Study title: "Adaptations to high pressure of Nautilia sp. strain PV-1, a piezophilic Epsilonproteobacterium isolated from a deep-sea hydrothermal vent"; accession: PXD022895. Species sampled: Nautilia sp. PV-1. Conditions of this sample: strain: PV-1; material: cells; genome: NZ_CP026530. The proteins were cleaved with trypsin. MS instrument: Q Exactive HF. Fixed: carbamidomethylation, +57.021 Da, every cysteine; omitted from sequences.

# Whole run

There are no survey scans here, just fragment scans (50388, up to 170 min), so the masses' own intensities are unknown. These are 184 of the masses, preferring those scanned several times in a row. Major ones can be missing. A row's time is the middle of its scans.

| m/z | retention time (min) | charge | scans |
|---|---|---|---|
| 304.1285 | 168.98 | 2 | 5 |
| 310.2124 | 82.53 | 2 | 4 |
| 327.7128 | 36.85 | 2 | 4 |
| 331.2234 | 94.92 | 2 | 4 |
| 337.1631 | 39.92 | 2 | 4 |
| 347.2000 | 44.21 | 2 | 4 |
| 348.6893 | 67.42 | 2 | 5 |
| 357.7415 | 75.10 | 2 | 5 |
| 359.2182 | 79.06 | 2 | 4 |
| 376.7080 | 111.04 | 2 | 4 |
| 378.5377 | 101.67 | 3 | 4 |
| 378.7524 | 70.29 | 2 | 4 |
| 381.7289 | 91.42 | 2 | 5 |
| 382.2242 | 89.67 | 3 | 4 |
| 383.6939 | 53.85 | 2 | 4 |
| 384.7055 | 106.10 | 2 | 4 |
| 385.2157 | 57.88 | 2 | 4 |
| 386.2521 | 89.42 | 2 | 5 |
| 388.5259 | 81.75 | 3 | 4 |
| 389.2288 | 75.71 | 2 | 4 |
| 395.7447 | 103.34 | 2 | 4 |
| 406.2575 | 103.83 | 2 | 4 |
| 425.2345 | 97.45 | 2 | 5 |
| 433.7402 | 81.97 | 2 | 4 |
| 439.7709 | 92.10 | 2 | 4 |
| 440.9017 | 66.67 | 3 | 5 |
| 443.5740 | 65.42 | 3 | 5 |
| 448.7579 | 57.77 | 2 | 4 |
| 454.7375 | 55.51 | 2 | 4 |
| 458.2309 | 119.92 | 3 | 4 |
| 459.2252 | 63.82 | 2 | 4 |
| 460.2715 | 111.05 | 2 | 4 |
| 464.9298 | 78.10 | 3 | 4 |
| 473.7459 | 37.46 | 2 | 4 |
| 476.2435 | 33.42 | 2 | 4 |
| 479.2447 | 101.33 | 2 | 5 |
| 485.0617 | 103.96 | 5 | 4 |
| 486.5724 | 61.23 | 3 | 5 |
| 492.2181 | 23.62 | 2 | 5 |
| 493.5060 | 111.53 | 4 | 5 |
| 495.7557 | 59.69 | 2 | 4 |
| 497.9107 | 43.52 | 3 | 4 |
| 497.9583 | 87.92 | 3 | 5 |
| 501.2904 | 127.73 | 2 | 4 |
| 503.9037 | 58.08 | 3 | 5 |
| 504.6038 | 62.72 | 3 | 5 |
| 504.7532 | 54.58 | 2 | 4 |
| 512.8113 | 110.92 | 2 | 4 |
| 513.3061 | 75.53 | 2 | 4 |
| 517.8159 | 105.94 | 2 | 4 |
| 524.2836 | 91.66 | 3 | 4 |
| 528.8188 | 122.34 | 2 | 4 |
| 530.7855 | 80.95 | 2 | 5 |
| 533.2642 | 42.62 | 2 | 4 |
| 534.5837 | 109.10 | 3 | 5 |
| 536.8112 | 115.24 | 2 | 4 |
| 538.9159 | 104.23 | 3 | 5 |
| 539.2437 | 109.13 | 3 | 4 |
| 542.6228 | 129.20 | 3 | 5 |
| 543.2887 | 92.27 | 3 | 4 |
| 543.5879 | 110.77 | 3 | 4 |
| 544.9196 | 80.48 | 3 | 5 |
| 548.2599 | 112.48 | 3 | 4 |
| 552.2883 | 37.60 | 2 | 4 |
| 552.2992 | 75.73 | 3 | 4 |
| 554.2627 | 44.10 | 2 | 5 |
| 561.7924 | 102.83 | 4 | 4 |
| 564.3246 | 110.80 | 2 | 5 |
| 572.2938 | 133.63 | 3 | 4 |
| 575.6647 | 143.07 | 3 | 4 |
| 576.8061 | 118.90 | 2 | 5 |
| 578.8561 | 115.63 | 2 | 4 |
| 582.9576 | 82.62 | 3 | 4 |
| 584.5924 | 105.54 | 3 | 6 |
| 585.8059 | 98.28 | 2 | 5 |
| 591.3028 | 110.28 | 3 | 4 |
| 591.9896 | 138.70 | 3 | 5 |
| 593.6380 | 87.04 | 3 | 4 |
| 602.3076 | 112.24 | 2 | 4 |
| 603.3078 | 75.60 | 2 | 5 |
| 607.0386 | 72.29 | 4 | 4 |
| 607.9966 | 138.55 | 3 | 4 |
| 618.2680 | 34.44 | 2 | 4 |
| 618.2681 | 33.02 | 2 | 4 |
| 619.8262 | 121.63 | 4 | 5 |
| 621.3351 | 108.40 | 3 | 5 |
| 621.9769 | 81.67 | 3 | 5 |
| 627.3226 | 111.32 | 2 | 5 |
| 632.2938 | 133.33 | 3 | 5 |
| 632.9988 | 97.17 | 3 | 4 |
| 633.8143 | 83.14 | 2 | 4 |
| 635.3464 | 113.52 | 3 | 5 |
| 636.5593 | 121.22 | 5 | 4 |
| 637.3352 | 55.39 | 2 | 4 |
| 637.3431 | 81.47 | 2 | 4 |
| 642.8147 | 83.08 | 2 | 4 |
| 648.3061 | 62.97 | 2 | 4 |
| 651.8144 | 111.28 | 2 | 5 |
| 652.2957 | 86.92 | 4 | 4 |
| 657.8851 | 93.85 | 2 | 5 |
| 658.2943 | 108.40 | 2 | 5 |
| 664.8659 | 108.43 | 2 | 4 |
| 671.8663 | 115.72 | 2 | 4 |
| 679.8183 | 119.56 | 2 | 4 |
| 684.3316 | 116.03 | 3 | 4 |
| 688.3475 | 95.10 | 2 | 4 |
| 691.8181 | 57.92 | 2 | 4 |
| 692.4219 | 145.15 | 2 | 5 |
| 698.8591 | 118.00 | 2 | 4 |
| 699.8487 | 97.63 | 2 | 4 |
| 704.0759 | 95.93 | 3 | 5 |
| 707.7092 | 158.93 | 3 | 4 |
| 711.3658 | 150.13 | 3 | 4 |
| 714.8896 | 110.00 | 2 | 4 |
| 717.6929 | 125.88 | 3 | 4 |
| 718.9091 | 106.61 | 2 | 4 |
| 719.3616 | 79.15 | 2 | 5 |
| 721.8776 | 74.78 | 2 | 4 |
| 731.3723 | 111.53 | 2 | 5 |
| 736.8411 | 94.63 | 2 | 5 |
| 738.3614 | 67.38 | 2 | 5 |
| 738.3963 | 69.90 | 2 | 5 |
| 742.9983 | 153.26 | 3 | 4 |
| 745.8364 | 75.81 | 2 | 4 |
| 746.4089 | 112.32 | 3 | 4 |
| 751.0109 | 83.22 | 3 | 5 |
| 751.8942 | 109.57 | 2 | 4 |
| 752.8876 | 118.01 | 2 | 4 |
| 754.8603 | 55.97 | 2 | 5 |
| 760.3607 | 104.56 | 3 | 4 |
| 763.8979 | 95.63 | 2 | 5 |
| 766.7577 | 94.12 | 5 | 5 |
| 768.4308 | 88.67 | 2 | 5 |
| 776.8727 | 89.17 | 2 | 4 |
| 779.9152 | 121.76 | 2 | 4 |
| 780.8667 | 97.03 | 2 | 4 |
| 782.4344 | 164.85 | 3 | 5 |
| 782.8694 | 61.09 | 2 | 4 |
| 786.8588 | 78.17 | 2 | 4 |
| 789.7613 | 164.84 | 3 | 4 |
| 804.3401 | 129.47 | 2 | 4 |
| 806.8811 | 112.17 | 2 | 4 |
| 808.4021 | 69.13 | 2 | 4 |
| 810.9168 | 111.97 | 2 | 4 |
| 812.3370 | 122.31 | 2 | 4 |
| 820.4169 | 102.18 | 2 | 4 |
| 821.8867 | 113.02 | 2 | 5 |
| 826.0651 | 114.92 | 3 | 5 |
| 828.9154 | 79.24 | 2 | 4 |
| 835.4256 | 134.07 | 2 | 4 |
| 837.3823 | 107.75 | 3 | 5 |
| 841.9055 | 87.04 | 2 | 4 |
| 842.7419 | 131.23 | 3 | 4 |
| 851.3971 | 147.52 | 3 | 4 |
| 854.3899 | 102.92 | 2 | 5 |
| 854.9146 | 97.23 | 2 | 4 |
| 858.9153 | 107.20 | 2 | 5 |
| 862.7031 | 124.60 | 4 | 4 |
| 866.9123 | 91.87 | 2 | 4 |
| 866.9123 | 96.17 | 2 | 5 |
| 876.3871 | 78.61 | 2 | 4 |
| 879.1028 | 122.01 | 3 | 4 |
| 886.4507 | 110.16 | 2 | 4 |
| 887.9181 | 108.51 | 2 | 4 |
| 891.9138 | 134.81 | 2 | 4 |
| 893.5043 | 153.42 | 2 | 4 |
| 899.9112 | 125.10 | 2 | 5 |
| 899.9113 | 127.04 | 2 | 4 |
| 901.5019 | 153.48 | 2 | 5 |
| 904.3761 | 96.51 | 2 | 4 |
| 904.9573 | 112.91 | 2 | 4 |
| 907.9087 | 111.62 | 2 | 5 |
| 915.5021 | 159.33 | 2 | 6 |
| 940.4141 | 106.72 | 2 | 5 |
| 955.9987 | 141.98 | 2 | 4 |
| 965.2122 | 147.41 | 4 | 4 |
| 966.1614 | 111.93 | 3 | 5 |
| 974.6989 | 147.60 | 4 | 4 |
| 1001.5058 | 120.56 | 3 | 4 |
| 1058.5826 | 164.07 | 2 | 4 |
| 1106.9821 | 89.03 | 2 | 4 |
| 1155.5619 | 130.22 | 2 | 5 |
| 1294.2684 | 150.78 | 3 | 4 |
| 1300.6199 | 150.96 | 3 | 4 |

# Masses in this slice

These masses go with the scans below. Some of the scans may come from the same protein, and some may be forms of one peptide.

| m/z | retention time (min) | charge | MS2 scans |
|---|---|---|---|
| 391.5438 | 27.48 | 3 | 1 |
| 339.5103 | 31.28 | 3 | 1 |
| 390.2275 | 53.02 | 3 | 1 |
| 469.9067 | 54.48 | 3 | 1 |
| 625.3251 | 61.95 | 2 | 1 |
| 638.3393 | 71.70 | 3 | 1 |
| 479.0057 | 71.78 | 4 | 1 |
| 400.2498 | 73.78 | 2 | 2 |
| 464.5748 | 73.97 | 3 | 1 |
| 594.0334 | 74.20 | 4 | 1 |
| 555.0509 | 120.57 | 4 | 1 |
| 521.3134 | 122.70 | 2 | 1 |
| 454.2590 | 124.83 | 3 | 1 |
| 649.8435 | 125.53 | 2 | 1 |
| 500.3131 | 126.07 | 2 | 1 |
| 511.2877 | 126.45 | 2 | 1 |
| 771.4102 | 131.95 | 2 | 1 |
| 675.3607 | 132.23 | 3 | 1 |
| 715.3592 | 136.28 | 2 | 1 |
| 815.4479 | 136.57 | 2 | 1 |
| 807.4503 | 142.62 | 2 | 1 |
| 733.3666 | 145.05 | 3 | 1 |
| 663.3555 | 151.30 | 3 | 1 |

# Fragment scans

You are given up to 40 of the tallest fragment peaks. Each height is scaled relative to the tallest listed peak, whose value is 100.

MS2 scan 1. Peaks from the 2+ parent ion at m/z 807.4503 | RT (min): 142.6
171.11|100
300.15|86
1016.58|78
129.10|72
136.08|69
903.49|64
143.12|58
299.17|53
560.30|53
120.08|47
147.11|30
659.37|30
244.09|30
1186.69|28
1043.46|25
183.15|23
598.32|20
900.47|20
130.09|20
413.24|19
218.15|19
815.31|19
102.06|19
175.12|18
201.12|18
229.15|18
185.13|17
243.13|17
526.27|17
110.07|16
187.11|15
First choice: LANEGIIMIVAQVDK (confidence 99%)
Fragment assignments: imm E = 102.06, y1-18 = 129.10, y1-17 = 130.09, y1 = 147.11, b2 = 185.13, b3 = 299.17, int. EGI = 300.15, int. EGII = 413.24, y5 = 560.30, b6 = 598.32, y6 = 659.37, y8 = 903.49, y9 = 1016.58, y11 = 1186.69

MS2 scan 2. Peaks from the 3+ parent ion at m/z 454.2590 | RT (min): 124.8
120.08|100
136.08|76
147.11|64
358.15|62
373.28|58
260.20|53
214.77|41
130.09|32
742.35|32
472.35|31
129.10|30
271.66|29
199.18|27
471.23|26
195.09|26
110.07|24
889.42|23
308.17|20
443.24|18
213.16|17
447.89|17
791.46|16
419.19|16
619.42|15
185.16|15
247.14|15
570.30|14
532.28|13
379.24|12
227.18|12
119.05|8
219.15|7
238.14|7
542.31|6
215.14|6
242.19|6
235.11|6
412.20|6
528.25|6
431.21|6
First choice: YGHLVGDFVLIK (confidence 99%)
Fragment assignments: imm H = 110.07, imm F = 120.08, y1-18 = 129.10, y1-17 = 130.09, imm Y = 136.08, y1 = 147.11, int. LV-28 = 185.16, int. GH = 195.09, int. LI-28 = 199.18, int. LV = 213.16, int. FV-28 = 219.15, int. LI = 227.18, y2-18 = 242.19, int. FV = 247.14, y2 = 260.20, int. GHL = 308.17, b3 = 358.15, y3 = 373.28, int. VGDF = 419.19, a4 = 443.24, b4 = 471.23, y4 = 472.35, a5 = 542.31, b5 = 570.30, y5 = 619.42, b7 = 742.35, y7 = 791.46, b8 = 889.42

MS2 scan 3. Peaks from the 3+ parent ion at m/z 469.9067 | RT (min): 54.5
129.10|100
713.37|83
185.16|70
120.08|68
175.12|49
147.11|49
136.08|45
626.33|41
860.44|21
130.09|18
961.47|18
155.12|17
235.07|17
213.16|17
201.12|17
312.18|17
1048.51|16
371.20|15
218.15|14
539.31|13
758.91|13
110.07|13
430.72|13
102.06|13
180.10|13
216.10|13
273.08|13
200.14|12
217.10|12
First choice: VIM(+15.99)STFSSNIHR (confidence 99%)
Fragment assignments: imm H = 110.07, imm F = 120.08, y1 = 175.12, a2 = 185.16, b2 = 213.16, int. M(+15.99)S = 235.07, y2 = 312.18, y7^2 = 430.72, y4 = 539.31, y5 = 626.33, y6 = 713.37, y7 = 860.44, y8 = 961.47, y9 = 1048.51

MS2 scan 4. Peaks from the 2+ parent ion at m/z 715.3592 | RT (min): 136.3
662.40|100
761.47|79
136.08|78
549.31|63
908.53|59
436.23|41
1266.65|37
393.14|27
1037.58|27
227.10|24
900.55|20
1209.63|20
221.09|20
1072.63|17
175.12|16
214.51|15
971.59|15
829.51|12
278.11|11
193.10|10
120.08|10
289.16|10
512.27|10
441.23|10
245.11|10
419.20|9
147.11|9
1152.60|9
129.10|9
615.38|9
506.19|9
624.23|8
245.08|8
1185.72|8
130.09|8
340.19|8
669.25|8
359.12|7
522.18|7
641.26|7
First choice: YGGDEFIIVFNR (confidence 98%)
Fragment assignments: imm F = 120.08, imm Y = 136.08, y1 = 175.12, a2 = 193.10, b2 = 221.09, int. DE = 245.08, b3 = 278.11, y2 = 289.16, int. GGDE = 359.12, b4 = 393.14, y3-17 = 419.20, y3 = 436.23, b5 = 522.18, a6 = 641.26, b6 = 669.25, y6 = 761.47, y7 = 908.53, y8 = 1037.58, y9 = 1152.60, y10 = 1209.63, y11 = 1266.65

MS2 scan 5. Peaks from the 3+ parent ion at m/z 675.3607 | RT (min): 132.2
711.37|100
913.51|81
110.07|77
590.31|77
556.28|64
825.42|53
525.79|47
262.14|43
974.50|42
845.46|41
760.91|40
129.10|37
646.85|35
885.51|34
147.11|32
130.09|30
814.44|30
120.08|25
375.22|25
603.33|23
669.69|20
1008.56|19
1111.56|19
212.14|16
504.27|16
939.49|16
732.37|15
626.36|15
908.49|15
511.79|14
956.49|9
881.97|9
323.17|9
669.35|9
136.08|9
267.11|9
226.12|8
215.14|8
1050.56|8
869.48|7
First choice: INRLEETVHSLEVELDK (confidence 99%)
Fragment assignments: imm H = 110.07, y1-18 = 129.10, y1-17 = 130.09, y1 = 147.11, y2 = 262.14, y3 = 375.22, y4 = 504.27, b10^2 = 590.31, y5 = 603.33, b5 = 626.36, b11^2 = 646.85, precursor-18^3 = 669.35, precursor-17^3 = 669.69, b12^2 = 711.37, y6 = 732.37, b13^2 = 760.91, b14^2 = 825.42, y7 = 845.46, b15^2 = 881.97, b16^2 = 939.49

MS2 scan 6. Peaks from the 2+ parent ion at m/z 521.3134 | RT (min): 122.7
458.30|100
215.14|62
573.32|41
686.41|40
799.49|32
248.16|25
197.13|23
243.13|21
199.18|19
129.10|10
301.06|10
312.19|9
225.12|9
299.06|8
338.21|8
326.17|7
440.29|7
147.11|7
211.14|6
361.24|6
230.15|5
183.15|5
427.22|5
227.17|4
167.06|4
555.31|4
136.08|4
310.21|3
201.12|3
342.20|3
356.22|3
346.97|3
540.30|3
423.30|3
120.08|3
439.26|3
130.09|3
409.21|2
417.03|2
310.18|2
First choice: ELLIDPLTK (confidence 99%)
Fragment assignments: y1-18 = 129.10, y1-17 = 130.09, y1 = 147.11, int. PL-28 = 183.15, int. LL-28 = 199.18, int. PL = 211.14, a2 = 215.14, b2-18 = 225.12, int. LL = 227.17, y2-18 = 230.15, b2 = 243.13, y2 = 248.16, int. PLT = 312.19, int. IDP = 326.17, b3-18 = 338.21, int. LID = 342.20, b3 = 356.22, y3 = 361.24, int. DPLT = 427.22, int. LIDP = 439.26, y4-18 = 440.29, y4 = 458.30, y5-18 = 555.31, y5 = 573.32, y6 = 686.41, y7 = 799.49

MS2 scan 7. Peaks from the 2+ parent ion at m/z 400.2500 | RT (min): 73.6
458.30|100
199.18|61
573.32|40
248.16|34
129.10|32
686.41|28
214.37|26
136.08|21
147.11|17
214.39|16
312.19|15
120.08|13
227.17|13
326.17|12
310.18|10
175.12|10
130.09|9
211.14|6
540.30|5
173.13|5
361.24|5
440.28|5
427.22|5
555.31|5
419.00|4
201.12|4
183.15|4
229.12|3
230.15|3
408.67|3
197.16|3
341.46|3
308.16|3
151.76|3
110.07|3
Against scan 6, the neutral mass is about 242.13 Da lighter. Shared peaks include that scan's y1, y2, y3, y4, y5 and y6.
First choice: LIDPLTK (confidence 90%); or IIDPLTK (confidence 5%)
These differ only by I and L, which have the same mass.
Fragment assignments, assuming the first: y1-18 = 129.10, y1-17 = 130.09, y1 = 147.11, int. PL-28 = 183.15, a2 = 199.18, int. ID-28 = 201.12, int. PL = 211.14, b2 = 227.17, int. ID = 229.12, y2-18 = 230.15, y2 = 248.16, int. PLT = 312.19, int. IDP = 326.17, y3 = 361.24, int. DPLT = 427.22, y4-18 = 440.28, y4 = 458.30, y5-18 = 555.31, y5 = 573.32, y6 = 686.41

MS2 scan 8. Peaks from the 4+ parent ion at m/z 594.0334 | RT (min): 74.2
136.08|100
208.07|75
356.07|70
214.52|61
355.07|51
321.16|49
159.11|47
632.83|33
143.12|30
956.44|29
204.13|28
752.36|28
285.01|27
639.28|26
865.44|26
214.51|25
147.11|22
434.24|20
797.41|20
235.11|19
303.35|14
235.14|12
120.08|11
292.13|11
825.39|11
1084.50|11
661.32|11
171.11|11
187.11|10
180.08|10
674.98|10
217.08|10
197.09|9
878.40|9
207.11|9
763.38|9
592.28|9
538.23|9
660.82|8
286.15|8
First choice: VAYQDFSEIHVSGHAAQEEQK (confidence 90%)
Fragment assignments: imm F = 120.08, imm Y = 136.08, a2 = 143.12, y1 = 147.11, b2 = 171.11, y11^2 = 592.28, y12^2 = 660.82, y5 = 661.32, y15^2 = 825.39, y17^2 = 956.44, y10 = 1084.50

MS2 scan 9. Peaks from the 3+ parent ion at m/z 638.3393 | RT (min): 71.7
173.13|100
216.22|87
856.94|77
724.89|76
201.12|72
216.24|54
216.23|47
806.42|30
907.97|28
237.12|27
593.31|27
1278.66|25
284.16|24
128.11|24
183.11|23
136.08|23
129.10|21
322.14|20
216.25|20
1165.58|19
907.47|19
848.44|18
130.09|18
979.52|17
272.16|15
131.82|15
First choice: VTTYGIIADKEDKNFAK (confidence 99%)
Fragment assignments: y1-18 = 129.10, y1-17 = 130.09, imm Y = 136.08, a2 = 173.13, y3^2 = 183.11, b2 = 201.12, b3-18 = 284.16, int. TYG = 322.14, y13^2 = 724.89, y14^2 = 806.42, b15^2 = 848.44, y15^2 = 856.94, y16^2 = 907.47, y16^2+i = 907.97, y8 = 979.52, y10 = 1165.58, y11 = 1278.66

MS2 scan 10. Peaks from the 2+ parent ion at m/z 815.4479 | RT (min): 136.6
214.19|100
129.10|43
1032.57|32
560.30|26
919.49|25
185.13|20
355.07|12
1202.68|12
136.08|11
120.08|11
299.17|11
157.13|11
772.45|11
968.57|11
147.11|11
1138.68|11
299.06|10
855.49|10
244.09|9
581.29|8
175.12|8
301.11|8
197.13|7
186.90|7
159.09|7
Compared with scan 1, this peptide measures about 16.00 Da heavier. The peaks in common include that scan's b2, b3, y1 and y5. Shifted by that mass: scan 1's y8 to 919.49, y9 to 1032.57, y11 to 1202.68.
First choice: LANEGIIM(+15.99)IVAQVDK (confidence 99%)
Fragment assignments: y1-18 = 129.10, y1 = 147.11, a2 = 157.13, b2 = 185.13, b3 = 299.17, int. NEG = 301.11, y5 = 560.30, b6-17 = 581.29, y7 = 772.45, y8-64 = 855.49, y8 = 919.49, y9-64 = 968.57, y9 = 1032.57, y11-64 = 1138.68, y11 = 1202.68

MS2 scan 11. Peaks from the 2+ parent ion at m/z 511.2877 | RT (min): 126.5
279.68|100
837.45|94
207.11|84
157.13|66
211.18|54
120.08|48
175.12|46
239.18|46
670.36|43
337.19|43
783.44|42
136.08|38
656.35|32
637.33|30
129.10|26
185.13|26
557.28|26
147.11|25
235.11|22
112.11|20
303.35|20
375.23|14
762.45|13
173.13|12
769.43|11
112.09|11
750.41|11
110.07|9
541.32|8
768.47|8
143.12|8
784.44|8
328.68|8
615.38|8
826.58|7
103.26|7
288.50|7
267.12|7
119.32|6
First choice: AISLFDISR (confidence 85%)
Fragment assignments: imm R-17 = 112.09, imm F = 120.08, a2 = 157.13, y1 = 175.12, b2 = 185.13, y3 = 375.23, y5 = 637.33, y6 = 750.41, y7 = 837.45

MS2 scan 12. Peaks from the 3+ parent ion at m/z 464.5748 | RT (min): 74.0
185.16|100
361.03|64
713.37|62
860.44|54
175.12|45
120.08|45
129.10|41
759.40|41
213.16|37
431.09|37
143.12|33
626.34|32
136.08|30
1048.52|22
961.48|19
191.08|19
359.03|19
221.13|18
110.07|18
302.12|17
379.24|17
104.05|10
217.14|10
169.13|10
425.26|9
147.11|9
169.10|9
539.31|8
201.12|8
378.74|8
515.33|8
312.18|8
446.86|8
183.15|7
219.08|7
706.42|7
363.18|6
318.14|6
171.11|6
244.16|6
Against scan 3, the neutral mass is about 16.00 Da lighter. The peaks in common include scan 3's y1, y2, y4, y5, y6, y7, y8 and y9.
First choice: VIMSTFSSNIHR (confidence 99%)
Fragment assignments: imm M = 104.05, imm H = 110.07, imm F = 120.08, y1 = 175.12, a2 = 185.16, int. MS-28 = 191.08, b2 = 213.16, int. MS = 219.08, y2 = 312.18, y3 = 425.26, y4 = 539.31, y5 = 626.34, y6 = 713.37, y7 = 860.44, y8 = 961.48, y9 = 1048.52

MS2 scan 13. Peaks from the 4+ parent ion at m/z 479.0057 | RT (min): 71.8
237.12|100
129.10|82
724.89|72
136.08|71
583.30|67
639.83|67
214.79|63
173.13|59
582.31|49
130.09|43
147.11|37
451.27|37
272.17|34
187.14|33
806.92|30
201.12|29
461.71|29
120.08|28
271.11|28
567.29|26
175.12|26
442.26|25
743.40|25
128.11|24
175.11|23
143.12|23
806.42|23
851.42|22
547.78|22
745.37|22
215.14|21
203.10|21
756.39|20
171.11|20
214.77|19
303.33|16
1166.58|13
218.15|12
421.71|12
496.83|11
Same neutral mass as scan 9, at another charge and at about the same time. Recurring here: scan 9's b2, y13^2 and y14^2.
First choice: VTTYGIIADKEDKNFAK (confidence 99%)
Fragment assignments: imm F = 120.08, y1-18 = 129.10, y1-17 = 130.09, imm Y = 136.08, y1 = 147.11, a2 = 173.13, b2 = 201.12, y2 = 218.15, y9^2 = 547.78, y10^2 = 583.30, y11^2 = 639.83, y13^2 = 724.89, y14^2 = 806.42, y14^2+i = 806.92, y7 = 851.42

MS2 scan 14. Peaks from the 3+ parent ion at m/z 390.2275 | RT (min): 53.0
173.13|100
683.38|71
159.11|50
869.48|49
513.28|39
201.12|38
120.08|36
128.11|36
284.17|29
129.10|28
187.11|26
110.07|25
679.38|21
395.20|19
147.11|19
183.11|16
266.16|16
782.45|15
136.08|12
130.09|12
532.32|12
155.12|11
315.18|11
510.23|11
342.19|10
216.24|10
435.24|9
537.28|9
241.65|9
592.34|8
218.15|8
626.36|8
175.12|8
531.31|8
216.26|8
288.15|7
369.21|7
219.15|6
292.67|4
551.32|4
First choice: VTVSVGLTQHK (confidence 99%)
Fragment assignments: imm H = 110.07, y1-18 = 129.10, y1-17 = 130.09, y1 = 147.11, int. VS-28 = 159.11, a2 = 173.13, b2-18 = 183.11, int. VS = 187.11, b2 = 201.12, y2-18 = 266.16, y2 = 284.17, int. TVS = 288.15, y6^2 = 342.19, b4-18 = 369.21, y3-17 = 395.20, y8^2 = 435.24, y4 = 513.28, y5 = 626.36, y6 = 683.38, y7 = 782.45, y8 = 869.48

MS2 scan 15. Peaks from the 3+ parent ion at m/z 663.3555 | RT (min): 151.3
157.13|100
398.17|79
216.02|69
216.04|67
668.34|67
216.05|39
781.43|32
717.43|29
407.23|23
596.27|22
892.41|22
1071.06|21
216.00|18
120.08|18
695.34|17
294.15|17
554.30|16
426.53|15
First choice: AIPGNEPTVSQLINFLM(+15.99)K (confidence 90%)
Fragment assignments: imm F = 120.08, a2 = 157.13, y2 = 294.15, int. PGNE = 398.17, y3 = 407.23, y4 = 554.30, int. PGNEPT = 596.27, y5 = 668.34, y6-64 = 717.43, y6 = 781.43

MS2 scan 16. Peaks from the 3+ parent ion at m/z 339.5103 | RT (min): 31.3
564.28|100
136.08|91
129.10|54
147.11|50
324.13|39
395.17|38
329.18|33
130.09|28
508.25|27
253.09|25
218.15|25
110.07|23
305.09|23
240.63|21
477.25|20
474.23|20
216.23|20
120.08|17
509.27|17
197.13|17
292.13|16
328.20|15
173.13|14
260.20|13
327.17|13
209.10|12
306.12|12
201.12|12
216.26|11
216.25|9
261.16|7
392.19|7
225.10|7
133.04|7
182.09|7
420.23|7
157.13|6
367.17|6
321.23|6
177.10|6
First choice: ADHALYQAK (confidence 99%)
Fragment assignments: imm H = 110.07, y1-18 = 129.10, y1-17 = 130.09, imm Y = 136.08, y1 = 147.11, y2-17 = 201.12, int. HA = 209.10, y2 = 218.15, int. DH-28 = 225.10, int. DH = 253.09, int. YQ = 292.13, b3-18 = 306.12, b3 = 324.13, y3-18 = 328.20, y3-17 = 329.18, a4 = 367.17, b4 = 395.17, b5 = 508.25, y4 = 509.27

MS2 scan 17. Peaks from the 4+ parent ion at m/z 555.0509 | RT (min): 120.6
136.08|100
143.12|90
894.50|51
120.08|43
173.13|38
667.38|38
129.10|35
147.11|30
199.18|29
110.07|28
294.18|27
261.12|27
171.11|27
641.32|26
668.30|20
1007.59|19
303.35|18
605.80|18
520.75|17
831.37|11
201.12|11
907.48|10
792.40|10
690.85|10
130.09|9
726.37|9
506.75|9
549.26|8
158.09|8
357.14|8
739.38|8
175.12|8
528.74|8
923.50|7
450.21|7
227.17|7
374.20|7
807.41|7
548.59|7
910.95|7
First choice: GLIITHGHEDHIGAVPYLFK (confidence 90%)
Fragment assignments: imm H = 110.07, imm F = 120.08, y1-18 = 129.10, y1-17 = 130.09, imm Y = 136.08, a2 = 143.12, y1 = 147.11, b2 = 171.11, int. LI-28 = 199.18, int. LI = 227.17, int. PY = 261.12, y2 = 294.18, int. PYL = 374.20, b11^2 = 605.80, y5 = 667.38, b13^2 = 690.85, b14^2 = 726.37, y8 = 894.50, y16^2 = 910.95, y9 = 1007.59

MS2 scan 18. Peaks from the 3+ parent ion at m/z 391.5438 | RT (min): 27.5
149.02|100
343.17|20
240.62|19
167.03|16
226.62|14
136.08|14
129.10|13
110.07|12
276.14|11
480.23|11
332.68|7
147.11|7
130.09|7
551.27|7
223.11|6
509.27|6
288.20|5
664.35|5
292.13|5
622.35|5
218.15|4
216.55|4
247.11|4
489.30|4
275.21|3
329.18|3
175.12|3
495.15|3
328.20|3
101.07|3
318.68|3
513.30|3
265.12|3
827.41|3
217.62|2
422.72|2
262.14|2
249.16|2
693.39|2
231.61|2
Relative to scan 16, this peptide measures about 156.10 Da heavier. The peaks in common include that scan's y1, y2 and y4. Shifted by that mass: that scan's b3 to 480.23 (b4 here), b4 to 551.27 (b5 here), b5 to 664.35 (b6 here).
First choice: RADHALYQAK (confidence 99%)
Fragment assignments: imm Q = 101.07, imm H = 110.07, y1-18 = 129.10, y1-17 = 130.09, imm Y = 136.08, y1 = 147.11, y2 = 218.15, b4-18^2 = 231.61, b4^2 = 240.62, b5^2 = 276.14, int. YQ = 292.13, y3-18 = 328.20, y3-17 = 329.18, b6^2 = 332.68, b3 = 343.17, b4 = 480.23, y4 = 509.27, b5 = 551.27, y5 = 622.35, b6 = 664.35, y6 = 693.39, b7 = 827.41

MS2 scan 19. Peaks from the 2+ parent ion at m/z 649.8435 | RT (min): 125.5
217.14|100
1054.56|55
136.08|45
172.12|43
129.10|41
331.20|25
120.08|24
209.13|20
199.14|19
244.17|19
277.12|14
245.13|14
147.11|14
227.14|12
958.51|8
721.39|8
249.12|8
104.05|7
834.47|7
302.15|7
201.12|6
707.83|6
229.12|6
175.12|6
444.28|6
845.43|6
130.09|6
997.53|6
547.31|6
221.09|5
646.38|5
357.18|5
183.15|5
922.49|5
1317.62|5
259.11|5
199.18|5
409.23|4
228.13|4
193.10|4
First choice: MIGYLNYISPK (confidence 99%)
Fragment assignments: imm M = 104.05, y1-18 = 129.10, y1-17 = 130.09, imm Y = 136.08, y1 = 147.11, int. GY-28 = 193.10, int. IS = 201.12, a2 = 217.14, int. GY = 221.09, y2-17 = 227.14, int. LN = 228.13, y2 = 244.17, b2 = 245.13, b3 = 302.15, y3 = 331.20, y4 = 444.28, y6 = 721.39, y7 = 834.47, y8 = 997.53, y9 = 1054.56

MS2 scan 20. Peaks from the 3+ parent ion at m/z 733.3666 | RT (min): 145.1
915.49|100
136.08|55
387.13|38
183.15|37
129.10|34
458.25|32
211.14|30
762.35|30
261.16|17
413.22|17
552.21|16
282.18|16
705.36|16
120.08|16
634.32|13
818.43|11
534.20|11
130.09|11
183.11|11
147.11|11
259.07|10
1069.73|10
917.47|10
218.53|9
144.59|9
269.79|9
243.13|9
First choice: EM(+15.99)QFPIYGTSLPLAMIENK (confidence 90%)
Fragment assignments: imm F = 120.08, y1-18 = 129.10, y1-17 = 130.09, imm Y = 136.08, y1 = 147.11, int. PI-28 = 183.15, int. PI = 211.14, int. IE = 243.13, b2-18 = 259.07, y2 = 261.16, int. PLA = 282.18, b3-18 = 387.13, int. PLAM = 413.22, y8^2 = 458.25, b4-18 = 534.20, b4 = 552.21, y5 = 634.32, y6 = 705.36, b6 = 762.35, y8 = 915.49

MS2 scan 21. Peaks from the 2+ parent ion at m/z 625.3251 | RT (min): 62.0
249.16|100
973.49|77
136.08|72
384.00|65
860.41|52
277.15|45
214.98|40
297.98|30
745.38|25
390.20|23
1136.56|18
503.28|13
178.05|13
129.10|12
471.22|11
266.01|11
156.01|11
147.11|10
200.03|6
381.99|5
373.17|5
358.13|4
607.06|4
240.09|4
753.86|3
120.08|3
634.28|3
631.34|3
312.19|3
First choice: IYIDNQINEK (confidence 99%)
Fragment assignments: y1-18 = 129.10, imm Y = 136.08, y1 = 147.11, a2 = 249.16, b2 = 277.15, int. DNQ = 358.13, y3-17 = 373.17, y3 = 390.20, int. IDNQ = 471.22, y4 = 503.28, y5 = 631.34, y6 = 745.38, y7 = 860.41, y8 = 973.49, y9 = 1136.56

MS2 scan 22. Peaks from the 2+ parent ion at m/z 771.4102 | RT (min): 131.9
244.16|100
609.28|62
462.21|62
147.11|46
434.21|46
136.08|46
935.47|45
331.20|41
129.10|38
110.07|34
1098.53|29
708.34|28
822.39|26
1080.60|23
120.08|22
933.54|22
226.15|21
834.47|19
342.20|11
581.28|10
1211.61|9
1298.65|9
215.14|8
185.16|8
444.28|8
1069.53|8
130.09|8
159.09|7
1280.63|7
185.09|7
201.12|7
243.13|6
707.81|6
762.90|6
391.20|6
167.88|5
Compared with scan 19, the neutral mass is about 243.13 Da heavier. Recurring here: scan 19's y1, y2, y3, y4 and y7.
First choice: ARM(+15.99)IGYLNYISPK (confidence 98%)
Fragment assignments: y1-18 = 129.10, y1-17 = 130.09, imm Y = 136.08, y1 = 147.11, int. SP = 185.09, int. IS = 201.12, y2-18 = 226.15, y2 = 244.16, y3 = 331.20, int. YLN = 391.20, y4 = 444.28, b6 = 708.34, precursor-17^2 = 762.90, y7 = 834.47, b8 = 935.47, b9 = 1098.53, b10 = 1211.61, b11-18 = 1280.63, b11 = 1298.65

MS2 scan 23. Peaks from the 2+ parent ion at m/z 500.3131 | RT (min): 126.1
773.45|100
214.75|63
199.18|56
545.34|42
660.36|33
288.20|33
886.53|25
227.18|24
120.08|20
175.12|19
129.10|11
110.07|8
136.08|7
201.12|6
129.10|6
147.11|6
First choice: ILLDSLGIR (confidence 99%)
Fragment assignments: y1 = 175.12, a2 = 199.18, int. SL = 201.12, b2 = 227.18, y2 = 288.20, y5 = 545.34, y6 = 660.36, y7 = 773.45, y8 = 886.53

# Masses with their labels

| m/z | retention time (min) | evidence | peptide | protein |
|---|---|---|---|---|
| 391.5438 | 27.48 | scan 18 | RADHALYQAK | diguanylate cyclase (B9L9J0) |
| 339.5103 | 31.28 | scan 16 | ADHALYQAK | diguanylate cyclase (B9L9J0) |
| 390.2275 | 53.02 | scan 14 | VTVSVGLTQHK | diguanylate cyclase (B9L9J0) |
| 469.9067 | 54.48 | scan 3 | VIM(+15.99)STFSSNIHR | rnj |
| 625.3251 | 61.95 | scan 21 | IYIDNQINEK | rnj |
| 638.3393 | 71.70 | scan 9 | VTTYGIIADKEDKNFAK | rnj |
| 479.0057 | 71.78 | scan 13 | VTTYGIIADKEDKNFAK | rnj |
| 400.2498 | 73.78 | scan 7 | LIDPLTK | diguanylate cyclase (B9L9J0) |
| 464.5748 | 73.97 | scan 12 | VIMSTFSSNIHR | rnj |
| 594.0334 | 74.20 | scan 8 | VAYQDFSEIHVSGHAAQEEQK | rnj |
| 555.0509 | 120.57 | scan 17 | GLIITHGHEDHIGAVPYLFK | rnj |
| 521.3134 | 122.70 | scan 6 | ELLIDPLTK | diguanylate cyclase (B9L9J0) |
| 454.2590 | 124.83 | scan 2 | YGHLVGDFVLIK | diguanylate cyclase (B9L9J0) |
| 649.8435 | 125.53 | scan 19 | MIGYLNYISPK | metXA |
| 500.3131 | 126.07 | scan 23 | ILLDSLGIR | metXA |
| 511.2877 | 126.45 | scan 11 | AISLFDISR | metXA |
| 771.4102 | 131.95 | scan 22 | ARM(+15.99)IGYLNYISPK | metXA |
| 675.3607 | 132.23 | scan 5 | INRLEETVHSLEVELDK | diguanylate cyclase (B9L9J0) |
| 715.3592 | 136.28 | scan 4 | YGGDEFIIVFNR | diguanylate cyclase (B9L9J0) |
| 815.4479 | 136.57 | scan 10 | LANEGIIM(+15.99)IVAQVDK | rnj |
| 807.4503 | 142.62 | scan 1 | LANEGIIMIVAQVDK | rnj |
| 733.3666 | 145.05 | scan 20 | EM(+15.99)QFPIYGTSLPLAMIENK | rnj |
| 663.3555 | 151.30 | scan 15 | AIPGNEPTVSQLINFLM(+15.99)K | rnj |

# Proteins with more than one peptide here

- Scans 1, 3, 8, 9, 10, 12, 13, 15, 17, 20 and 21: 8 peptides of Ribonuclease J (rnj, B9L716, Nautilia profundicola). These scans cover residues 121-159, 280-291, 387-404, 409-429, 494-503, 515-529 and 540-556 of its 609 residues.
- Scans 2, 4, 5, 6, 7, 14, 16 and 18: 8 peptides of diguanylate cyclase (NAMH_0895, B9L9J0, Nautilia profundicola). These scans cover residues 112-128, 132-140, 182-193, 211-222, 253-263 and 274-283 of its 293 residues.
- Scans 11, 19, 22 and 23: 4 peptides of Homoserine O-acetyltransferase (metXA, B9L9I6, Nautilia profundicola). These scans cover residues 130-138, 218-230 and 281-289 of its 368 residues.